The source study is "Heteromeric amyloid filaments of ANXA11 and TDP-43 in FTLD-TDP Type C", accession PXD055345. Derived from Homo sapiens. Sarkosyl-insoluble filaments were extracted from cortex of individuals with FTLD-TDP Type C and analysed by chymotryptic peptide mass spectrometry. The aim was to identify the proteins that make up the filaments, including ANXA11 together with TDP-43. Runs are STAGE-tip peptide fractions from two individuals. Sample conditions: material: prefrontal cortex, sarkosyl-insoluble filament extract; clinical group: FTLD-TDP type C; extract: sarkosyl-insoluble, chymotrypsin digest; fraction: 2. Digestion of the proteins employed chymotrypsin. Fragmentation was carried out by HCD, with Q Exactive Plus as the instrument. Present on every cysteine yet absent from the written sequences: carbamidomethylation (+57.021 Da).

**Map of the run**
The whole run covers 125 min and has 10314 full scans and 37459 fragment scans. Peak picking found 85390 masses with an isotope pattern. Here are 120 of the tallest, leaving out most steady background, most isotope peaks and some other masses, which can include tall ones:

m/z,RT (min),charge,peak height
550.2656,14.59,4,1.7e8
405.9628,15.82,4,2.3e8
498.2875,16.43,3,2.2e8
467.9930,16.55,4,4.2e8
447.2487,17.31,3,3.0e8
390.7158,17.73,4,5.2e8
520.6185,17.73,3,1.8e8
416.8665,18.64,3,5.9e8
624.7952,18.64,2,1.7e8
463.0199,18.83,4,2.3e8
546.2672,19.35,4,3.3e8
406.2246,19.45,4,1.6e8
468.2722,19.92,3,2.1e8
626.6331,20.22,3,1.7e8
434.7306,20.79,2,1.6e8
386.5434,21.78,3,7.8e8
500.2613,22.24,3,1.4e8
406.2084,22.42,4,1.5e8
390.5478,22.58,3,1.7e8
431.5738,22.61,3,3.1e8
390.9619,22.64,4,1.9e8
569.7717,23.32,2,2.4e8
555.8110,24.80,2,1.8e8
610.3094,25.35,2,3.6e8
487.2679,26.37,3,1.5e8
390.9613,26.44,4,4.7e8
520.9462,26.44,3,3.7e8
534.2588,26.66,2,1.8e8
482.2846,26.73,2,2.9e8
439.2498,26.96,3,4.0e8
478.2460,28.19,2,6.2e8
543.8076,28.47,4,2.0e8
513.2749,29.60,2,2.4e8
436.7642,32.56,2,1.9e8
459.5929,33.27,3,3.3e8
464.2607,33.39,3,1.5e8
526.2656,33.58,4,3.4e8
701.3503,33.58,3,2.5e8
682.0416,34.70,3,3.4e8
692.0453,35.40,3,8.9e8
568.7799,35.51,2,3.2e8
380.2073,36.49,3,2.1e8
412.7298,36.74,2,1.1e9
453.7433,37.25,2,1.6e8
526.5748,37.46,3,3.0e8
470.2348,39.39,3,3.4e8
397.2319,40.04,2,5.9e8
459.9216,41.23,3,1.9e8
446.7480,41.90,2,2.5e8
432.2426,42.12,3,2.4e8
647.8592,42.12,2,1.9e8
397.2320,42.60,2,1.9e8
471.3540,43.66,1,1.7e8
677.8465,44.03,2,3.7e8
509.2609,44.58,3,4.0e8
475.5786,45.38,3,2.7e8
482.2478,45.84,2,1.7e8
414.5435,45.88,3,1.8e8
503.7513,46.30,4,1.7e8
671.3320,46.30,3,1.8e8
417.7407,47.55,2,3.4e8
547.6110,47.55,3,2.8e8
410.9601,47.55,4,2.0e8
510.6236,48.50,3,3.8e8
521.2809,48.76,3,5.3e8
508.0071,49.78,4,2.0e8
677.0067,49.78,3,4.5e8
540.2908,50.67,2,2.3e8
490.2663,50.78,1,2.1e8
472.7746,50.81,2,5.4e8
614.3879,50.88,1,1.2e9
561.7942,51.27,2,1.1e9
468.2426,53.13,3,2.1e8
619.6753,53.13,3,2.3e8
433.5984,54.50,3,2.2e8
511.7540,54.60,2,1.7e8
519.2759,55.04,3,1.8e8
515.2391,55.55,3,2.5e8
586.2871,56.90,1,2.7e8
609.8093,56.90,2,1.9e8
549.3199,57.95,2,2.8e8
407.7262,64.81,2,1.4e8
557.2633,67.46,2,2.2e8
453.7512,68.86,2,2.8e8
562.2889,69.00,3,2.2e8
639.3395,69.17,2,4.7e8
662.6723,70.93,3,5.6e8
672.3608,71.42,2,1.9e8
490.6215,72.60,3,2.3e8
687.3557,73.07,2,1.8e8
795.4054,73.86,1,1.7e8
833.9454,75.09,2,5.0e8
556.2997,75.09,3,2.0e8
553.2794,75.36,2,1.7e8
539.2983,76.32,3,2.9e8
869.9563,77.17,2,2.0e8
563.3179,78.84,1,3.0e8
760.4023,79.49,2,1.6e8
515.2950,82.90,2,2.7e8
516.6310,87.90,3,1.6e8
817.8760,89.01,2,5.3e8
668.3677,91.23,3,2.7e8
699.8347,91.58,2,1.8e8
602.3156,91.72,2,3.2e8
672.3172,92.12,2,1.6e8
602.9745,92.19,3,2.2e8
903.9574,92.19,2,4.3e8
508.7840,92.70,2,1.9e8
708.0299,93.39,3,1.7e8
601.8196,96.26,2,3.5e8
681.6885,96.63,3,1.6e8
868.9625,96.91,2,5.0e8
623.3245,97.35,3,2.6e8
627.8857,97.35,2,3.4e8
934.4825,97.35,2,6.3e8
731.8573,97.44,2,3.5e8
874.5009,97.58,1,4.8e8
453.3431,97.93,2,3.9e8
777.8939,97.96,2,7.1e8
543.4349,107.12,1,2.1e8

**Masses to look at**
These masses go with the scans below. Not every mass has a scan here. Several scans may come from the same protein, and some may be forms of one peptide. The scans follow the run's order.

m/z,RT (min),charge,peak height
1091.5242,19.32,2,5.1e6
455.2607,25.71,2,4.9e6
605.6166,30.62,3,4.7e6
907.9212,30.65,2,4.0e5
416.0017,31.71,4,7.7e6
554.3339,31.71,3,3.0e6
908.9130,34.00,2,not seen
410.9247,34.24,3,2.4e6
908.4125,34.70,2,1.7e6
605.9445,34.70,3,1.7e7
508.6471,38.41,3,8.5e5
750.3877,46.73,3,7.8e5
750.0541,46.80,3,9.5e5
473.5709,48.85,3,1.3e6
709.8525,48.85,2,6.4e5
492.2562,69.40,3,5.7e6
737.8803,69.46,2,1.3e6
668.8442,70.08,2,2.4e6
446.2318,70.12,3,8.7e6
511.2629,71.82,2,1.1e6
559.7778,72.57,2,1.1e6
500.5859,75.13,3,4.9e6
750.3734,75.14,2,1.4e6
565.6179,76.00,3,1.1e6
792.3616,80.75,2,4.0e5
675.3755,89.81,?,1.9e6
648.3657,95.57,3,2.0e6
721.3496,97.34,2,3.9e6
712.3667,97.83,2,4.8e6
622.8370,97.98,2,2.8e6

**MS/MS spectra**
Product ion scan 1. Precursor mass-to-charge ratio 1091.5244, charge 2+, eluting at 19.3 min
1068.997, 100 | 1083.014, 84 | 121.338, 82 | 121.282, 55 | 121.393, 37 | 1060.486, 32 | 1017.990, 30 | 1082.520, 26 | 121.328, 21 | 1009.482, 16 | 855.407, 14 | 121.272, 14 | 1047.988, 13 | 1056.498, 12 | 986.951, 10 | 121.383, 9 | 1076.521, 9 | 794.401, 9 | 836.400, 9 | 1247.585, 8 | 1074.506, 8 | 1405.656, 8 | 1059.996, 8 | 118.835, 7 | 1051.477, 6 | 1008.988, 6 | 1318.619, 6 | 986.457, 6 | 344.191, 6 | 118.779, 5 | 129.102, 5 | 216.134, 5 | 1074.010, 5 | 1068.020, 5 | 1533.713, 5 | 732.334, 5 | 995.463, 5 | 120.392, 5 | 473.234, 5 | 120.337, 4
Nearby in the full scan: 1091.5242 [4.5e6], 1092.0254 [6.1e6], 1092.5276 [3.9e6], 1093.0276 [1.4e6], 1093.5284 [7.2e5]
Proposed sequence: unidentified

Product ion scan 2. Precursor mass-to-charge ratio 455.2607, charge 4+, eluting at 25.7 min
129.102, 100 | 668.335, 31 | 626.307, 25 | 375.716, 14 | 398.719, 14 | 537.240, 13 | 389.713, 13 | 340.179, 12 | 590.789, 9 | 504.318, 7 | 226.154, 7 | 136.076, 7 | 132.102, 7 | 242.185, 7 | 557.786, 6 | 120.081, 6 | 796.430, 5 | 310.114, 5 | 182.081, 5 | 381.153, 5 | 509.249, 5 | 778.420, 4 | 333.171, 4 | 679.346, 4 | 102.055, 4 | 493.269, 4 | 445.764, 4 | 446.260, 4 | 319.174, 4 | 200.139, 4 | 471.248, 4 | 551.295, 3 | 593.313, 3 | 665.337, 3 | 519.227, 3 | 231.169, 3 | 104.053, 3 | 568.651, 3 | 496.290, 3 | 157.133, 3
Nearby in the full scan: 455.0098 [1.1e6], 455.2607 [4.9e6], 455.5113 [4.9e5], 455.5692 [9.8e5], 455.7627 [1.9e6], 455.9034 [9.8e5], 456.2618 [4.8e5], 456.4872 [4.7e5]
Proposed sequence: AKKKAEEEAEAKPKFL selected as M+1, 90%
Protein: Probable ATP-dependent RNA helicase DDX23 (DDX23, Q9BUQ8)
Peak labels:
132.102	y1+
504.318	y4+
200.139	b2+
493.269	b9++
557.786	b10++
593.313	b11++
102.055	imm(E)
120.081	imm(F)

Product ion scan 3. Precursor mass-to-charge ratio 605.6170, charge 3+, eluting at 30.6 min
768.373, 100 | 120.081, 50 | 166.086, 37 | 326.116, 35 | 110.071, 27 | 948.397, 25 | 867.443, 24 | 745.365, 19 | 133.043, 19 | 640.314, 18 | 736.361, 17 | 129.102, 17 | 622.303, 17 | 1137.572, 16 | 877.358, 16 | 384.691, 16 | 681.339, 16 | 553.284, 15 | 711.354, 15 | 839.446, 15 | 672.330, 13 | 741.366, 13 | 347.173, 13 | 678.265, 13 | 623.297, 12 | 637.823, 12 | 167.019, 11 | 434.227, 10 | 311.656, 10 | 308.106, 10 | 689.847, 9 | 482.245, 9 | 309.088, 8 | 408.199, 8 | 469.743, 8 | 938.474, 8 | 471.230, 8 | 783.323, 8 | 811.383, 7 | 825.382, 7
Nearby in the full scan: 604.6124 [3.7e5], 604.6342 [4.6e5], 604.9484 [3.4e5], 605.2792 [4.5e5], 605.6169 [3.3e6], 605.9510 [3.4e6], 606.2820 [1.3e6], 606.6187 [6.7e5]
Proposed sequence: RGPNGASAGVAAQHSQCF, 99%
Protein: Pyruvate dehydrogenase E1 component subunit beta, mitochondrial (PDHB, P11177)
Peak labels:
166.086	y1+
326.116	y2+
678.265	y5+
877.358	y7+
948.397	y8+
482.245	b5+
553.284	b6+
640.314	b7+
711.354	b8+
768.373	b9+
384.691	b9++
867.443	b10+
434.227	b10++
938.474	b11+
469.743	b11++
1137.572	b13+
637.823	b14++
681.339	b15++
745.365	b16++
825.382	b17++
308.106	y2-H2O+
408.199	b4-NH3+
622.303	b7-H2O+
311.656	b7-H2O++
347.173	b8-H2O++
672.330	b15-H2O++
736.361	b16-H2O++
839.446	a10+
110.071	imm(H)
120.081	imm(F)
133.043	imm(C(cam))

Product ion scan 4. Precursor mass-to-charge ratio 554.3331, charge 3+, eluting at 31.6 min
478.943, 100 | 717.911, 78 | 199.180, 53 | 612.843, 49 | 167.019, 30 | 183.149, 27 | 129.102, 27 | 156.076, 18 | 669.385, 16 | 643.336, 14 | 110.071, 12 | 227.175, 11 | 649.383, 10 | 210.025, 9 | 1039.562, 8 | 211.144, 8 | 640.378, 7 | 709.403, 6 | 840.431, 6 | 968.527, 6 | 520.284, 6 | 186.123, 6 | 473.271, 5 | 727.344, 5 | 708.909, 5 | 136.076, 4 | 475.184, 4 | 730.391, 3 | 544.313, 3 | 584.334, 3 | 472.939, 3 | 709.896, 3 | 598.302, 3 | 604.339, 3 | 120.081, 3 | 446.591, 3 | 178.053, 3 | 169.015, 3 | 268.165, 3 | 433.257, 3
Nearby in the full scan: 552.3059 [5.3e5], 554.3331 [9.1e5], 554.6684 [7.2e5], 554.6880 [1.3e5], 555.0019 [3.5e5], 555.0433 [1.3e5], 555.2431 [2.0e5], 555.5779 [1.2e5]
Proposed sequence: LIPIGKAKIERQGTH, 99%
Protein: Pyruvate dehydrogenase E1 component subunit beta, mitochondrial (PDHB, P11177)
Peak labels:
156.076	y1+
598.302	y5+
727.344	y6+
840.431	y7+
968.527	y8+
1039.562	y9+
520.284	y9++
584.334	y10++
612.843	y11++
669.385	y12++
446.591	y12+++
717.911	y13++
478.943	y13+++
227.175	b2+
708.909	y13-H2O++
709.403	y13-NH3++
199.180	a2+
183.149	int(IP-CO)
186.123	int(GK)
211.144	int(IP)
268.165	int(PIG)
110.071	imm(H)

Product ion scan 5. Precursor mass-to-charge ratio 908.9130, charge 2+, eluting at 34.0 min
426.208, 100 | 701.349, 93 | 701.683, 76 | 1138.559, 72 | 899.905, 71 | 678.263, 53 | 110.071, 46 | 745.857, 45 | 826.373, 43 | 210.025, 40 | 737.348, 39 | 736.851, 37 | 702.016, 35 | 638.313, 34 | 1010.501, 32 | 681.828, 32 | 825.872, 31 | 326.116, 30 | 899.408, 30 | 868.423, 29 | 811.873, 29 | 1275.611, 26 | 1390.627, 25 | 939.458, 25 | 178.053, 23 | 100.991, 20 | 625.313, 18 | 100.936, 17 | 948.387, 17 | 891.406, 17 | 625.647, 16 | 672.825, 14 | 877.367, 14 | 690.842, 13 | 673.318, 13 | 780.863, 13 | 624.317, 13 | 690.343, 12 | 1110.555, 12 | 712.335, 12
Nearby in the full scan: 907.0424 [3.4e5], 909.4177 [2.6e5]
Proposed sequence: RGPN[Deamidated]GASAGVAAQHSQCF selected as M+1, 40%; something unlisted, 60%
Protein: Pyruvate dehydrogenase E1 component subunit beta, mitochondrial (PDHB, P11177), if the peptide is right
Peak labels:
326.116	y2+
678.263	y5+
877.367	y7+
948.387	y8+
1390.627	y14+
426.208	b4+
712.335	b8+
868.423	b10+
939.458	b11+
1010.501	b12+
1138.559	b13+
1275.611	b14+
638.313	b14++
681.828	b15++
745.857	b16++
825.872	b17++
672.825	b15-H2O++
673.318	b15-NH3++
736.851	b16-H2O++
737.348	b16-NH3++
1110.555	a13+
899.408	precursor-H2O++
899.905	precursor-NH3++
110.071	imm(H)
826.373	b17++ isotope

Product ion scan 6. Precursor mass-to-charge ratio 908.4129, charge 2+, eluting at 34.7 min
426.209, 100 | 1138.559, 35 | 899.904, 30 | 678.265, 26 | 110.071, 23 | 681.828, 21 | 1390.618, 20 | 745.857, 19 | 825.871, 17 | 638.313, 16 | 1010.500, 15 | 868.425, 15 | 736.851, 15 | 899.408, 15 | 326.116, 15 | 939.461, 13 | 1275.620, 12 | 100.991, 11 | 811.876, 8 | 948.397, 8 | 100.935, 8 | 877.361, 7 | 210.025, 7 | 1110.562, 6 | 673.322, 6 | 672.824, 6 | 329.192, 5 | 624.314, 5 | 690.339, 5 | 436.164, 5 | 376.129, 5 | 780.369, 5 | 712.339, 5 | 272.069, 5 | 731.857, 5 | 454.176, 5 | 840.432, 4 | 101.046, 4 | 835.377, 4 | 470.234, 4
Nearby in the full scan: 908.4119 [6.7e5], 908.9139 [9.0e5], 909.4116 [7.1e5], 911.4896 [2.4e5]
Against scan 3, this peptide measures about 0.98 Da heavier. The peaks in common include scan 3's y2+, y5+, y7+ and y8+. Moved by the same mass, divided by the ion's charge: scan 3's b8+ to 712.339, b10+ to 868.425, b11+ to 939.461, b11++ to 470.234, b13+ to 1138.559.
Proposed sequence: RGPN[Deamidated]GASAGVAAQHSQCF, 98%
Protein: Pyruvate dehydrogenase E1 component subunit beta, mitochondrial (PDHB, P11177)
Peak labels:
326.116	y2+
454.176	y3+
678.265	y5+
877.361	y7+
948.397	y8+
1390.618	y14+
426.209	b4+
712.339	b8+
868.425	b10+
939.461	b11+
470.234	b11++
1010.500	b12+
1138.559	b13+
1275.620	b14+
638.313	b14++
681.828	b15++
745.857	b16++
825.871	b17++
436.164	y3-H2O+
672.824	b15-H2O++
736.851	b16-H2O++
840.432	a10+
1110.562	a13+
899.408	precursor-H2O++
899.904	precursor-NH3++
376.129	int(SQC)
110.071	imm(H)
673.322	b15-H2O++ isotope

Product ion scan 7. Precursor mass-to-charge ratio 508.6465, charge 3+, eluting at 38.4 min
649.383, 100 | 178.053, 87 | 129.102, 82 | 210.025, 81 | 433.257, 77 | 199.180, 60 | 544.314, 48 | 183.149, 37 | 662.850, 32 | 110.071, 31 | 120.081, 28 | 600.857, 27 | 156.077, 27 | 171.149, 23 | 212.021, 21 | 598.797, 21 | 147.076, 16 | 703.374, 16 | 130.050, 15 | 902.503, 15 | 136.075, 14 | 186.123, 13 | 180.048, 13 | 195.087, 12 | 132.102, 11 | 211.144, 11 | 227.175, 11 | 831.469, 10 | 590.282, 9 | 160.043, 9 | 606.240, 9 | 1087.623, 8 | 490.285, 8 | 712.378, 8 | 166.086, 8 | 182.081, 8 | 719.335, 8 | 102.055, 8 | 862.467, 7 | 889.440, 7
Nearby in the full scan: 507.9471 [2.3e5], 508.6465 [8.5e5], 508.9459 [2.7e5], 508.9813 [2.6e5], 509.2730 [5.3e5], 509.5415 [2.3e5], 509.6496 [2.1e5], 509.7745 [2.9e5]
Compared with scan 4, the neutral mass is about 137.06 Da lighter. The peaks in common include scan 4's b2+. Moved by the same mass, divided by the ion's charge: that scan's y7+ to 703.374 (y6+ here), y8+ to 831.469 (y7+ here), y9+ to 902.503 (y8+ here), y11++ to 544.314 (y10++ here), y12++ to 600.857 (y11++ here).
Proposed sequence: LIPIGKAKIERQGT, 99%
Protein: Pyruvate dehydrogenase E1 component subunit beta, mitochondrial (PDHB, P11177)
Peak labels:
703.374	y6+
831.469	y7+
902.503	y8+
1087.623	y10+
544.314	y10++
600.857	y11++
649.383	y12++
433.257	y12+++
227.175	b2+
102.055	y1-H2O+
199.180	a2+

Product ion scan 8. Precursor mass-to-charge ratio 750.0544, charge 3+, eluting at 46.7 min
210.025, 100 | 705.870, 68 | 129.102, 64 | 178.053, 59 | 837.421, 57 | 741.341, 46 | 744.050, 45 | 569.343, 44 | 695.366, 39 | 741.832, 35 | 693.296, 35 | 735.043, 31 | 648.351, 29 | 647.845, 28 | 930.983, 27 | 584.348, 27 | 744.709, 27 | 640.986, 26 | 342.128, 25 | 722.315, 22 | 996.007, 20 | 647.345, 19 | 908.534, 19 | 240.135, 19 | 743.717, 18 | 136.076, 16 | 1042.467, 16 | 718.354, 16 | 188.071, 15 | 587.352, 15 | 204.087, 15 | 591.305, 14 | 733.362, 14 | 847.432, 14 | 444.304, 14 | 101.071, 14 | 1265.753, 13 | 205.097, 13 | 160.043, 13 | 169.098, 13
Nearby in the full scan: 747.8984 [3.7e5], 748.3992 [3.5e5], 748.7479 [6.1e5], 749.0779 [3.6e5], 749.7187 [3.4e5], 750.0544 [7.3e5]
Proposed sequence: TREPARSVVVAEDGSRLNQY selected as M+1, 55%; something unlisted, 45%
Protein: Gamma-aminobutyric acid receptor subunit alpha-1 (GABRA1, P14867), if the peptide is right
Peak labels:
837.421	y7+
930.983	y17++
648.351	b12++
705.870	b13++
847.432	b16-NH3++
743.717	precursor-H2O+++
744.050	precursor-NH3+++
101.071	imm(Q)
136.076	imm(Y)

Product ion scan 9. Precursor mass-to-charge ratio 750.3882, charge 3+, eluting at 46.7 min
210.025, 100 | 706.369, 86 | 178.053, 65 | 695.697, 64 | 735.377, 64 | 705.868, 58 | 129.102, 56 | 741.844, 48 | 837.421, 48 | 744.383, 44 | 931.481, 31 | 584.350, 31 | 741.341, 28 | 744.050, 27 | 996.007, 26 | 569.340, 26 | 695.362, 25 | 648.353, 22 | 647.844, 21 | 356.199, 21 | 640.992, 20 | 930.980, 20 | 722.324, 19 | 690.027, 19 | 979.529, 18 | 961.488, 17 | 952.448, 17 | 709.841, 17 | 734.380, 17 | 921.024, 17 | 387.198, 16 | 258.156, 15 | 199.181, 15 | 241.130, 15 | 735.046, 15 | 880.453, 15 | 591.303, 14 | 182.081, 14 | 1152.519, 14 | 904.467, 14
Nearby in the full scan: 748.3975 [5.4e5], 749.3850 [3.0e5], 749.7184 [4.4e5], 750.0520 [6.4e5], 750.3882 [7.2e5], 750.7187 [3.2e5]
Proposed sequence: TREPARSVVVAEDGSRLNQY selected as M+2, 90%
Protein: Gamma-aminobutyric acid receptor subunit alpha-1 (GABRA1, P14867)
Peak labels:
182.081	y1+
837.421	y7+
952.448	y8+
1152.519	y10+
930.980	y17++
258.156	b2+
387.198	b3+
356.199	b6++
648.353	b12++
705.868	b13++
734.380	b14++
241.130	b2-NH3+
979.529	b9-NH3+
744.050	precursor-NH3+++
706.369	b13++ isotope
744.383	precursor-NH3+++ isotope
931.481	y17++ isotope

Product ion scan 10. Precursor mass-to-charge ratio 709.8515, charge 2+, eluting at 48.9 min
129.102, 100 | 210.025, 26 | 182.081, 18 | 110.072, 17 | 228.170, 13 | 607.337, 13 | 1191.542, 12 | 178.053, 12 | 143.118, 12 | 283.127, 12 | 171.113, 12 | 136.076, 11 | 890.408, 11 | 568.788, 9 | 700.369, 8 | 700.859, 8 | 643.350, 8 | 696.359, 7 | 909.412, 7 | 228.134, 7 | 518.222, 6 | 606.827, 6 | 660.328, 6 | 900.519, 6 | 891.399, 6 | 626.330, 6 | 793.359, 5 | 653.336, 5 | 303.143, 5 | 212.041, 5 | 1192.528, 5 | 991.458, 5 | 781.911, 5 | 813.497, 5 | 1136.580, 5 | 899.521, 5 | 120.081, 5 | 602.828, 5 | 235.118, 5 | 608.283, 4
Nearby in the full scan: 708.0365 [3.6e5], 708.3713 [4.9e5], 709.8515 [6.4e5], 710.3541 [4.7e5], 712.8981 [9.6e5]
Proposed sequence: VKATEPHMLETY, 99%
Protein: Exportin-7 (XPO7, Q9UIA9)
Peak labels:
182.081	y1+
283.127	y2+
793.359	y6+
890.408	y7+
1191.542	y10+
660.328	y11++
228.170	b2+
1136.580	b10+
568.788	b10++
700.859	precursor-H2O++
608.283	int(PHMLE)
110.072	imm(H)
136.076	imm(Y)

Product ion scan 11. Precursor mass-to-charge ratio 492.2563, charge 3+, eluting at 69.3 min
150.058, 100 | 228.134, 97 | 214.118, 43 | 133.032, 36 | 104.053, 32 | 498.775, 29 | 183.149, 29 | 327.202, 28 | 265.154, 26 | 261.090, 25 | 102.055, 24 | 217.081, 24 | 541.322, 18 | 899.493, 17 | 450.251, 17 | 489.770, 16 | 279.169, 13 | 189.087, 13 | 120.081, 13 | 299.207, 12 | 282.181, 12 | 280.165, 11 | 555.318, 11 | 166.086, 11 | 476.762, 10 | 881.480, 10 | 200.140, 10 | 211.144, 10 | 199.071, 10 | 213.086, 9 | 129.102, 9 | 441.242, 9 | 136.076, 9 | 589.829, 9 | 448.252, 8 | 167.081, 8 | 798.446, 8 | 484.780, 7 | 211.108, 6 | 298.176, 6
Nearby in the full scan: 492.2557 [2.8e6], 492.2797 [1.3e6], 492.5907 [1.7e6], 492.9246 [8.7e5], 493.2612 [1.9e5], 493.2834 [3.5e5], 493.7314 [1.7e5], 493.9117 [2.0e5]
Proposed sequence: GDKRIIDTPISEM, 90%
Protein: Pyruvate dehydrogenase E1 component subunit beta, mitochondrial (PDHB, P11177)
Peak labels:
150.058	y1+
798.446	b7+
899.493	b8+
450.251	b8++
498.775	b9++
555.318	b10++
261.090	y2-H2O+
881.480	b8-H2O+
441.242	b8-H2O++
489.770	b9-H2O++
589.829	b11-H2O++
280.165	int(PIS-H2O)
298.176	int(PIS)
102.055	imm(E)
104.053	imm(M)

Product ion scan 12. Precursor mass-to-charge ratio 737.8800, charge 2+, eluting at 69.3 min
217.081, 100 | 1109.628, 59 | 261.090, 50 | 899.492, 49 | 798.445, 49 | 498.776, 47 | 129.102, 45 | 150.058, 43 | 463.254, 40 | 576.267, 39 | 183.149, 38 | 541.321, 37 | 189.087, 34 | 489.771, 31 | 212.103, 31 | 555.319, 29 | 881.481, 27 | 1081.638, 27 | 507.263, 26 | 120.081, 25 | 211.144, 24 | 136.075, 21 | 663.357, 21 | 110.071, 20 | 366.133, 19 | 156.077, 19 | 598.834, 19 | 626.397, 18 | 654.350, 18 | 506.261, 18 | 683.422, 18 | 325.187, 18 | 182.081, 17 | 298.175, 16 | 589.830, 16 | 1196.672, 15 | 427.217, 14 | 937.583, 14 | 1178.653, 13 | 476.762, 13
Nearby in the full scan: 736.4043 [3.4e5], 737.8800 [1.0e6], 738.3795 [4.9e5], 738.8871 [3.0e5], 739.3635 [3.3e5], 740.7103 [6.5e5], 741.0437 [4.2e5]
The same neutral mass as scan 11, at another charge and at about the same time. Recurring here: that scan's b7+, b8+, b9++, b10++ and y1+.
Proposed sequence: GDKRIIDTPISEM, 99%
Protein: Pyruvate dehydrogenase E1 component subunit beta, mitochondrial (PDHB, P11177)
Peak labels:
150.058	y1+
366.133	y3+
576.267	y5+
683.422	b6+
798.445	b7+
899.492	b8+
498.776	b9++
1109.628	b10+
555.319	b10++
1196.672	b11+
598.834	b11++
663.357	b12++
261.090	y2-H2O+
881.481	b8-H2O+
489.771	b9-H2O++
1178.653	b11-H2O+
589.830	b11-H2O++
654.350	b12-H2O++
1081.638	a10+
183.149	int(PI-CO)
189.087	int(DT-CO)
211.144	int(PI)
217.081	int(DT)
298.175	int(PIS)
427.217	int(IDTP)

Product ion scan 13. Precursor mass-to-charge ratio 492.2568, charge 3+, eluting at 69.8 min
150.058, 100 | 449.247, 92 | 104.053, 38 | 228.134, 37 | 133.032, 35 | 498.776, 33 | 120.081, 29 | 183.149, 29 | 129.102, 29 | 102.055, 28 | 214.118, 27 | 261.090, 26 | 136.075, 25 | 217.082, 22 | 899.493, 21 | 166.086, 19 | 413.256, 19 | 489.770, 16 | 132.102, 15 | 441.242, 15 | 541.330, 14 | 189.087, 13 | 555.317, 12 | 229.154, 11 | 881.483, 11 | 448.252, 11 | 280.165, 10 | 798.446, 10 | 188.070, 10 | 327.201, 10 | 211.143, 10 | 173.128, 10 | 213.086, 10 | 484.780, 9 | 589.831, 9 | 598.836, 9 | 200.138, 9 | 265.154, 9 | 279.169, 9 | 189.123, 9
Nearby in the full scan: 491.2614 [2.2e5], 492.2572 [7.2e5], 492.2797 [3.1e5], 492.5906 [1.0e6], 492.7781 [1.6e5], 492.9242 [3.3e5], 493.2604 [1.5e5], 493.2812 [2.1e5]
The same precursor as scan 11. Recurring here: that scan's b7+, b8+, b9++, b10++ and y1+.
Proposed sequence: GDKRIIDTPISEM, 99%
Protein: Pyruvate dehydrogenase E1 component subunit beta, mitochondrial (PDHB, P11177)
Peak labels:
150.058	y1+
798.446	b7+
899.493	b8+
498.776	b9++
555.317	b10++
598.836	b11++
261.090	y2-H2O+
881.483	b8-H2O+
441.242	b8-H2O++
489.770	b9-H2O++
589.831	b11-H2O++
102.055	imm(E)
104.053	imm(M)

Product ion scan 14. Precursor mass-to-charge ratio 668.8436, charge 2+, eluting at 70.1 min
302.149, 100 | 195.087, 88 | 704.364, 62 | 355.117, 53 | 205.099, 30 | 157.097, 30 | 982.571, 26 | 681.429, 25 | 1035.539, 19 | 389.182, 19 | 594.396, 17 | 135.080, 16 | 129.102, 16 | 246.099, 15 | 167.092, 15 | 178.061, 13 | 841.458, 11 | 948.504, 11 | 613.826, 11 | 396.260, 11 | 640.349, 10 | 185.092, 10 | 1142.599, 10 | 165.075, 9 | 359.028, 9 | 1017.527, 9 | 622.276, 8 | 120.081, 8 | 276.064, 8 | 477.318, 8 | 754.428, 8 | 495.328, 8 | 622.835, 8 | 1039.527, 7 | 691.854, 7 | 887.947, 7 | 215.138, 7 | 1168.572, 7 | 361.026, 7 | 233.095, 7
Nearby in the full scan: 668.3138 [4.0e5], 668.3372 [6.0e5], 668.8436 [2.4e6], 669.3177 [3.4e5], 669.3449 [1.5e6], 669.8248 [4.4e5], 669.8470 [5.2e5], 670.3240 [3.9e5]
Proposed sequence: GHCPGLKVVSPW, 99%
Protein: Pyruvate dehydrogenase E1 component subunit beta, mitochondrial (PDHB, P11177)
Peak labels:
205.099	y1+
302.149	y2+
389.182	y3+
982.571	y9+
1142.599	y10+
195.087	b2+
355.117	b3+
622.276	b6+
948.504	b9+
1035.539	b10+
1017.527	b10-H2O+
167.092	a2+
157.097	int(SP-CO)
185.092	int(SP)
396.260	int(PGLK)
495.328	int(PGLKV)
594.396	int(PGLKVV)

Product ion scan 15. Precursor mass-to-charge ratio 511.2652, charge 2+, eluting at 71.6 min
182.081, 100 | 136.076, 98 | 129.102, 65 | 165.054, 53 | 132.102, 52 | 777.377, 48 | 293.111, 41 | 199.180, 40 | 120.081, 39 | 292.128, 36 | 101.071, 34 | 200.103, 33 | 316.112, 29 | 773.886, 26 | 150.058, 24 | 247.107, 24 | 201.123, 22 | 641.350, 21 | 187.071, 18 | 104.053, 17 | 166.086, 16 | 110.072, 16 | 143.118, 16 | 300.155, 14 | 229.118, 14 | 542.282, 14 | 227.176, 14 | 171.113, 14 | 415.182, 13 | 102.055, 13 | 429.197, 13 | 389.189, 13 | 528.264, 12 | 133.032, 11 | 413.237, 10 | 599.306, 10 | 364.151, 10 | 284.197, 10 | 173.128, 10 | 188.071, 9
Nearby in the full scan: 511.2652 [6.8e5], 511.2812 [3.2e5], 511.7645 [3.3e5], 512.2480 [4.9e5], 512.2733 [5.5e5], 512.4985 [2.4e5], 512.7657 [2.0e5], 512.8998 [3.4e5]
Proposed sequence: LLGEEVAQY, 98%
Protein: Pyruvate dehydrogenase E1 component subunit beta, mitochondrial (PDHB, P11177)
Peak labels:
182.081	y1+
227.176	b2+
284.197	b3+
413.237	b4+
542.282	b5+
641.350	b6+
292.128	y2-H2O+
293.111	y2-NH3+
364.151	y3-NH3+
199.180	a2+
300.155	int(LGE)
316.112	int(GEE)
415.182	int(GEEV)
429.197	int(LGEE)
101.071	imm(Q)
102.055	imm(E)
136.076	imm(Y)

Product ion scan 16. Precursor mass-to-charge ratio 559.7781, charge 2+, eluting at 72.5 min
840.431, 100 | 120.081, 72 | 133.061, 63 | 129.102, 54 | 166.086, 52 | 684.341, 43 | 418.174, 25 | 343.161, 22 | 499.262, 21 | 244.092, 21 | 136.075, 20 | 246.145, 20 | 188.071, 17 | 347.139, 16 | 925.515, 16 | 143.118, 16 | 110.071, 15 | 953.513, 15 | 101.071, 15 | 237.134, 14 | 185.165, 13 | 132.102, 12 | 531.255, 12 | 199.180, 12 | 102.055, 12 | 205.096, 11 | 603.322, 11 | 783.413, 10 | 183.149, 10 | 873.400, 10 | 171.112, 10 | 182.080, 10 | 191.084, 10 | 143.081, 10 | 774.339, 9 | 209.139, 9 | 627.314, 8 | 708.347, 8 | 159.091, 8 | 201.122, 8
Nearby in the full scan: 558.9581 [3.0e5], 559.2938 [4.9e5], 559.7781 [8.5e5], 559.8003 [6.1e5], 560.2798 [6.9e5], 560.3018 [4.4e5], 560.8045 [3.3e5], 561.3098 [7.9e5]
Proposed sequence: SMQAIDQVIN, 99%
Protein: Pyruvate dehydrogenase E1 component subunit beta, mitochondrial (PDHB, P11177)
Peak labels:
133.061	y1+
246.145	y2+
347.139	b3+
418.174	b4+
531.255	b5+
774.339	b7+
873.400	b8+
191.084	a2+
101.071	imm(Q)

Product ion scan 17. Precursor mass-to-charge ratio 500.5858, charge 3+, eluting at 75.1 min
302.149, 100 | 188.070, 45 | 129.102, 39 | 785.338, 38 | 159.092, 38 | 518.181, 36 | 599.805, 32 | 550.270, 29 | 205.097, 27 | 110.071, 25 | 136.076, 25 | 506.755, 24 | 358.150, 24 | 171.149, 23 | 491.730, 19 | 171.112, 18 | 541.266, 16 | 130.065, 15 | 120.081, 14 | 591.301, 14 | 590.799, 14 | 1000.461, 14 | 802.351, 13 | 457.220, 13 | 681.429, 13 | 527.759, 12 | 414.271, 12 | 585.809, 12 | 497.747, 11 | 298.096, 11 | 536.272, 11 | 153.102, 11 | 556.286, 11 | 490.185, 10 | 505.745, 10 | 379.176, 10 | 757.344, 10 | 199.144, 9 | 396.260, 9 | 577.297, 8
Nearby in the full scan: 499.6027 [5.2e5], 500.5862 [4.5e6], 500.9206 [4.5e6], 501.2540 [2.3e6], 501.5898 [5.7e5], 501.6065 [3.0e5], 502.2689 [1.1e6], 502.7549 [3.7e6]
Relative to scan 14, this peptide measures about 163.06 Da heavier. Shared peaks include scan 14's y1+ and y2+. Moved by the same mass: that scan's b2+ to 358.150 (b3+ here), b3+ to 518.181 (b4+ here), b6+ to 785.338 (b7+ here).
Proposed sequence: YGHCPGLKVVSPW, 99%
Protein: Pyruvate dehydrogenase E1 component subunit beta, mitochondrial (PDHB, P11177)
Peak labels:
205.097	y1+
302.149	y2+
358.150	b3+
518.181	b4+
785.338	b7+
457.220	b8++
506.755	b9++
556.286	b10++
599.805	b11++
497.747	b9-H2O++
590.799	b11-H2O++
490.185	a4+
757.344	a7+
171.112	int(GL)
171.149	int(VV-CO)
199.144	int(VV)
298.096	int(HC)
396.260	int(PGLK)
414.271	int(KVVS)
110.071	imm(H)
136.076	imm(Y)
159.092	imm(W)
591.301	b11-H2O++ isotope

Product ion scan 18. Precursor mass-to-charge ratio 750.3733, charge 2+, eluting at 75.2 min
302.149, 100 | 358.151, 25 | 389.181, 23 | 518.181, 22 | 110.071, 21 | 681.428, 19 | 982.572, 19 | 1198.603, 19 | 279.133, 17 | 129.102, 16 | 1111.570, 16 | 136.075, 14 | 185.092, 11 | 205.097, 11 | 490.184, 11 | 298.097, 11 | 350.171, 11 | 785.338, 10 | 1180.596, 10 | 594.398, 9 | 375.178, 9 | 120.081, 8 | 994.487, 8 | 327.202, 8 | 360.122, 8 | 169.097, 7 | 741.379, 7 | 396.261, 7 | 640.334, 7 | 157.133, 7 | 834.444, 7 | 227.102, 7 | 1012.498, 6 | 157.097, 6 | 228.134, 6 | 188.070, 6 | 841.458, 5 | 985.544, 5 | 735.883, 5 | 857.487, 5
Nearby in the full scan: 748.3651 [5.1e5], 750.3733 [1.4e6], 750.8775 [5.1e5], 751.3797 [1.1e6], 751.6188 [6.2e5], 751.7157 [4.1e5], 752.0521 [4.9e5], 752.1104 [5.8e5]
The same neutral mass as scan 17, at another charge and at about the same time. The peaks in common include scan 17's b3+, b4+, b7+, y1+ and y2+.
Proposed sequence: YGHCPGLKVVSPW, 99%
Protein: Pyruvate dehydrogenase E1 component subunit beta, mitochondrial (PDHB, P11177)
Peak labels:
205.097	y1+
302.149	y2+
389.181	y3+
982.572	y9+
640.334	y11++
358.151	b3+
518.181	b4+
785.338	b7+
1012.498	b9+
1111.570	b10+
1198.603	b11+
994.487	b9-H2O+
1180.596	b11-H2O+
490.184	a4+
157.097	int(SP-CO)
185.092	int(SP)
298.097	int(HC)
396.261	int(PGLK)
594.398	int(PGLKVV)
110.071	imm(H)
136.075	imm(Y)

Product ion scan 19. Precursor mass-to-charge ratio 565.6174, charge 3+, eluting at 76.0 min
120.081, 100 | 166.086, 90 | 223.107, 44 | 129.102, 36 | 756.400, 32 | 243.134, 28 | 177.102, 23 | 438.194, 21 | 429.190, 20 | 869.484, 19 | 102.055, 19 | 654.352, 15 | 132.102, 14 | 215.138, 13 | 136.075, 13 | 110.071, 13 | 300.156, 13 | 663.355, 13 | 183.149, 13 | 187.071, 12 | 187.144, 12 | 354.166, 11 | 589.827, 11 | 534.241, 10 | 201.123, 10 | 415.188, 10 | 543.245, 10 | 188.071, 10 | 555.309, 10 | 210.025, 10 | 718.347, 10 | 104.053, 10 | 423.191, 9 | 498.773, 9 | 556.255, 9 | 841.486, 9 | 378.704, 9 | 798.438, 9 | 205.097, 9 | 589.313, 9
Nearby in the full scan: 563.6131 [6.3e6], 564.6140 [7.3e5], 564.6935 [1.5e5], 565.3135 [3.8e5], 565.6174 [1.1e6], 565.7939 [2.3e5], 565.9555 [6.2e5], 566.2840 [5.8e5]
Relative to scan 13, the neutral mass is about 220.08 Da heavier. The peaks in common include scan 13's b7+, b9++ and b10++.
Proposed sequence: GDKRIIDTPISEM[Oxidation]GF, 90%
Protein: Pyruvate dehydrogenase E1 component subunit beta, mitochondrial (PDHB, P11177)
Peak labels:
166.086	y1+
223.107	y2+
798.438	b7+
498.773	b9++
555.309	b10++
663.355	b12++
205.097	y2-H2O+
589.827	b11-H2O++
654.352	b12-H2O++
201.123	int(IS)
102.055	imm(E)
104.053	imm(M)
120.081	imm(F)

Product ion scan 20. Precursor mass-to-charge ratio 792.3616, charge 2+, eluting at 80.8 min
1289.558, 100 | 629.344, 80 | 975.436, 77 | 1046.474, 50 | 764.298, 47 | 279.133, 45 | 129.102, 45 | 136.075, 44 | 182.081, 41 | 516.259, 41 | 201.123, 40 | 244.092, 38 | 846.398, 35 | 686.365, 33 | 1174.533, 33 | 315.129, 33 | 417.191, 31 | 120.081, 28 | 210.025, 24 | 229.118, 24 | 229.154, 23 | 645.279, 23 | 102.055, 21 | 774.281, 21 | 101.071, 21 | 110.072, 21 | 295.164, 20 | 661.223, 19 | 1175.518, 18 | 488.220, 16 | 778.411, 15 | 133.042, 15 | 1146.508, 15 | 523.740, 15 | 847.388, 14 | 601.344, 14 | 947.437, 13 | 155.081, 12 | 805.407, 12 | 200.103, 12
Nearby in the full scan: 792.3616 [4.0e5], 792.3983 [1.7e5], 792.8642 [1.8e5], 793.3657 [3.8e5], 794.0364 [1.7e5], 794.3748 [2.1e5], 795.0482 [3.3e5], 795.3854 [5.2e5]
Proposed sequence: RMEVLGCEAQDLY, 99%
Protein: Coagulation factor VIII (F8, P00451)
Peak labels:
182.081	y1+
295.164	y2+
417.191	b3+
516.259	b4+
629.344	b5+
686.365	b6+
846.398	b7+
975.436	b8+
488.220	b8++
1046.474	b9+
523.740	b9++
1174.533	b10+
1289.558	b11+
645.279	b11++
601.344	a5+
947.437	a8+
200.103	int(AQ)
201.123	int(EV-CO)
229.118	int(EV)
244.092	int(QD)
315.129	int(AQD)
101.071	imm(Q)
102.055	imm(E)
133.042	imm(C(cam))
136.075	imm(Y)

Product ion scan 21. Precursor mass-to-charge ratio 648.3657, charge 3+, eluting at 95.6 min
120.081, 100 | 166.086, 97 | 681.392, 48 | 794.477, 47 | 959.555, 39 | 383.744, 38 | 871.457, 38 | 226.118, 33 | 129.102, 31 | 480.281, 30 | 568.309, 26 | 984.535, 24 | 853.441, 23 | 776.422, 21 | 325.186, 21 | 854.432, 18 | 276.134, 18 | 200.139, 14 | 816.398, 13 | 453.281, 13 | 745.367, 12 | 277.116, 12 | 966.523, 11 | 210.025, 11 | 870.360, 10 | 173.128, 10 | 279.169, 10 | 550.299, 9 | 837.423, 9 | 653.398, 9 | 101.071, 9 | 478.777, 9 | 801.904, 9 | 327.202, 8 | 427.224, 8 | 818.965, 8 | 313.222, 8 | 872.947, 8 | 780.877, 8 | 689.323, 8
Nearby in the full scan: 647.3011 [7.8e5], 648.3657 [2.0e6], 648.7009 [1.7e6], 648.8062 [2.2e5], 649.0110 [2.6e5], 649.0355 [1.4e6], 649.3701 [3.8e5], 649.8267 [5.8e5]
Proposed sequence: AKILEDNSIPQVKDIIF, 90%
Protein: Pyruvate dehydrogenase E1 component subunit beta, mitochondrial (PDHB, P11177)
Peak labels:
166.086	y1+
279.169	y2+
959.555	y8+
480.281	y8++
200.139	b2+
313.222	b3+
871.457	b8+
984.535	b9+
776.422	b14++
853.441	b8-H2O+
854.432	b8-NH3+
427.224	b8-H2O++
966.523	b9-H2O+
226.118	int(PQ)
325.186	int(PQV)
453.281	int(PQVK)
568.309	int(PQVKD)
681.392	int(PQVKDI)
101.071	imm(Q)
120.081	imm(F)

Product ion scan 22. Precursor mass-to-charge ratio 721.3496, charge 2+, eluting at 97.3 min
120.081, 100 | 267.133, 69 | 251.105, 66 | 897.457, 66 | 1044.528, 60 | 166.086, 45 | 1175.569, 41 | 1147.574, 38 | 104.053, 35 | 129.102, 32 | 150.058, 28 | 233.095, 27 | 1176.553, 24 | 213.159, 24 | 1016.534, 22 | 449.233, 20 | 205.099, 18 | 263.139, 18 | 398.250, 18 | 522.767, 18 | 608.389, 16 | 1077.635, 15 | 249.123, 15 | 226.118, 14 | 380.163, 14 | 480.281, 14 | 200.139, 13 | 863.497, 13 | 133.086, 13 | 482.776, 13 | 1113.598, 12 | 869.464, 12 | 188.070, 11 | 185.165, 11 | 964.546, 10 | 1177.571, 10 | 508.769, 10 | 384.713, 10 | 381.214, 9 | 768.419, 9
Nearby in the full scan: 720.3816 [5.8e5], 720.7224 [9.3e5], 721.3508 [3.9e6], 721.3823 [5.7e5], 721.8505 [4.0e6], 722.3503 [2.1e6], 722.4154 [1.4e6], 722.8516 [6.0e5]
Proposed sequence: AGLRPICEFMTF, 99%
Protein: Pyruvate dehydrogenase E1 component subunit beta, mitochondrial (PDHB, P11177)
Peak labels:
166.086	y1+
267.133	y2+
398.250	b4+
608.389	b6+
768.419	b7+
384.713	b7++
897.457	b8+
449.233	b8++
1044.528	b9+
522.767	b9++
1175.569	b10+
249.123	y2-H2O+
380.163	y3-H2O+
869.464	a8+
1016.534	a9+
1147.574	a10+
205.099	int(MT-CO)
233.095	int(MT)
104.053	imm(M)
120.081	imm(F)

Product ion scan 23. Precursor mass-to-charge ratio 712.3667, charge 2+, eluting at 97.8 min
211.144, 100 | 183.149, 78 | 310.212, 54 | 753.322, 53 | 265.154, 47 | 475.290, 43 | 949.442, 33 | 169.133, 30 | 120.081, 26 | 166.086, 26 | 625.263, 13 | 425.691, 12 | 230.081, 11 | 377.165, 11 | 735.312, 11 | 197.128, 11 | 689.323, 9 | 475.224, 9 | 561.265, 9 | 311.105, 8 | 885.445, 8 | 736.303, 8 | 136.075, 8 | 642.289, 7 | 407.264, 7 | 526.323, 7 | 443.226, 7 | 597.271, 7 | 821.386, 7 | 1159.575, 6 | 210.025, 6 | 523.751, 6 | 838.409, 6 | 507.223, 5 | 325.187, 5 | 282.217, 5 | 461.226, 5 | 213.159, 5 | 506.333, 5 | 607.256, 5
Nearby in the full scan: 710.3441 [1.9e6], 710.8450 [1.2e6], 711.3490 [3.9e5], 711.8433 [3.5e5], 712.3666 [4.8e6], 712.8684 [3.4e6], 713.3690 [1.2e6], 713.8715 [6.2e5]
Proposed sequence: YM[Oxidation]SGGLQPVPIVF, 99%
Protein: Pyruvate dehydrogenase E1 component subunit beta, mitochondrial (PDHB, P11177)
Peak labels:
166.086	y1+
265.154	y2+
475.290	y4+
311.105	b2+
625.263	b6+
753.322	b7+
949.442	b9+
1159.575	b11+
561.265	b6-CH4SO+
607.256	b6-H2O+
689.323	b7-CH4SO+
735.312	b7-H2O+
885.445	b9-CH4SO+
597.271	a6+
310.212	int(VPI)
325.187	int(QPV)
407.264	int(PVPI)
506.333	int(PVPIV)
120.081	imm(F)
136.075	imm(Y)

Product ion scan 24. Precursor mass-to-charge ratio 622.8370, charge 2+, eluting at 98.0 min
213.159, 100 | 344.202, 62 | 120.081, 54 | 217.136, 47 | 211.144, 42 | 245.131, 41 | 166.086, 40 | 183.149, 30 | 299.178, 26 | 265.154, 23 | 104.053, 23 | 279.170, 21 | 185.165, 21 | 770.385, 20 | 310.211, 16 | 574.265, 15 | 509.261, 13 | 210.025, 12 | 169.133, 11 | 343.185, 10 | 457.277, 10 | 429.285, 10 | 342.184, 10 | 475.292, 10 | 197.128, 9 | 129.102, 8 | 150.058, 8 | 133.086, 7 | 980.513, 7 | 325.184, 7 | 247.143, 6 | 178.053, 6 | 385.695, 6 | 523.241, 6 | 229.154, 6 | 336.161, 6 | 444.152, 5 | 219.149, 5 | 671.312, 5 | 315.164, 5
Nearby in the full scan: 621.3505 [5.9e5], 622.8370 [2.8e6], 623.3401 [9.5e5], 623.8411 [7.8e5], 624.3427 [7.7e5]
Relative to scan 23, the neutral mass is about 179.06 Da lighter. The peaks in common include that scan's y1+, y2+ and y4+. Moved by the same mass: scan 23's b7+ to 574.265 (b6+ here), b9+ to 770.385 (b8+ here), b11+ to 980.513 (b10+ here).
Proposed sequence: MSGGLQPVPIVF, 90%
Protein: Pyruvate dehydrogenase E1 component subunit beta, mitochondrial (PDHB, P11177)
Peak labels:
166.086	y1+
265.154	y2+
475.292	y4+
574.265	b6+
671.312	b7+
770.385	b8+
980.513	b10+
247.143	y2-H2O+
457.277	y4-H2O+
310.211	int(VPI)
315.164	int(SGGL)
325.184	int(QPV)
104.053	imm(M)
120.081	imm(F)

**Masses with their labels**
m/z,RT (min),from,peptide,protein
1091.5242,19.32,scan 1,no label,-
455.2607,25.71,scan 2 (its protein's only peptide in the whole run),AKKKAEEEAEAKPKFL selected as M+1,DDX23 (rests on one peptide)
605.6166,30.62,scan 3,RGPNGASAGVAAQHSQCF,PDHB
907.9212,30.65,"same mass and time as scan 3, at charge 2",RGPNGASAGVAAQHSQCF,PDHB
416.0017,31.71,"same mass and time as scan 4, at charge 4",LIPIGKAKIERQGTH,PDHB
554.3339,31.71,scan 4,LIPIGKAKIERQGTH,PDHB
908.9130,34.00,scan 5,RGPN[Deamidated]GASAGVAAQHSQCF selected as M+1 (only a guess),"PDHB, if the peptide is right"
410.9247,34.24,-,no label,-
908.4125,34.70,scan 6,RGPN[Deamidated]GASAGVAAQHSQCF,PDHB
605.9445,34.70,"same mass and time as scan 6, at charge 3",RGPN[Deamidated]GASAGVAAQHSQCF,PDHB
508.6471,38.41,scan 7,LIPIGKAKIERQGT,PDHB
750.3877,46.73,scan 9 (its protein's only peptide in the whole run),TREPARSVVVAEDGSRLNQY selected as M+2,GABRA1 (rests on one peptide)
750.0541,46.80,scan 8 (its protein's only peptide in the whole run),TREPARSVVVAEDGSRLNQY selected as M+1 (uncertain),"GABRA1, if the peptide is right (rests on one peptide)"
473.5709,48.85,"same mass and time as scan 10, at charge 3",VKATEPHMLETY,XPO7
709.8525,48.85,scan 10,VKATEPHMLETY,XPO7
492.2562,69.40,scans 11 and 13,GDKRIIDTPISEM,PDHB
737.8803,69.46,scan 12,GDKRIIDTPISEM,PDHB
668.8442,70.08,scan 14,GHCPGLKVVSPW,PDHB
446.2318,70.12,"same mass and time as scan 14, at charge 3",GHCPGLKVVSPW,PDHB
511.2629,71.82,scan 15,LLGEEVAQY,PDHB
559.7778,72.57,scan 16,SMQAIDQVIN,PDHB
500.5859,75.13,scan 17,YGHCPGLKVVSPW,PDHB
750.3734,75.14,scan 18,YGHCPGLKVVSPW,PDHB
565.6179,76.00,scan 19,GDKRIIDTPISEM[Oxidation]GF,PDHB
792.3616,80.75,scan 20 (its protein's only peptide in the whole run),RMEVLGCEAQDLY,F8 (rests on one peptide)
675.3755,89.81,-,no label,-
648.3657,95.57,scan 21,AKILEDNSIPQVKDIIF,PDHB
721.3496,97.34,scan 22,AGLRPICEFMTF,PDHB
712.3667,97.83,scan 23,YM[Oxidation]SGGLQPVPIVF,PDHB
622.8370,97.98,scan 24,MSGGLQPVPIVF,PDHB

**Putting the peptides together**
- Scans 3, 4, 6, 7, 11, 12, 13, 14, 15, 16, 17, 18, 19, 21, 22, 23 and 24: 13 peptides of Pyruvate dehydrogenase E1 component subunit beta, mitochondrial (PDHB, P11177). These scans cover residues 55-63, 78-92, 102-113, 116-125, 132-162, 166-178, 222-236 and 335-351 of its 359 residues. Scan 5 may belong here too.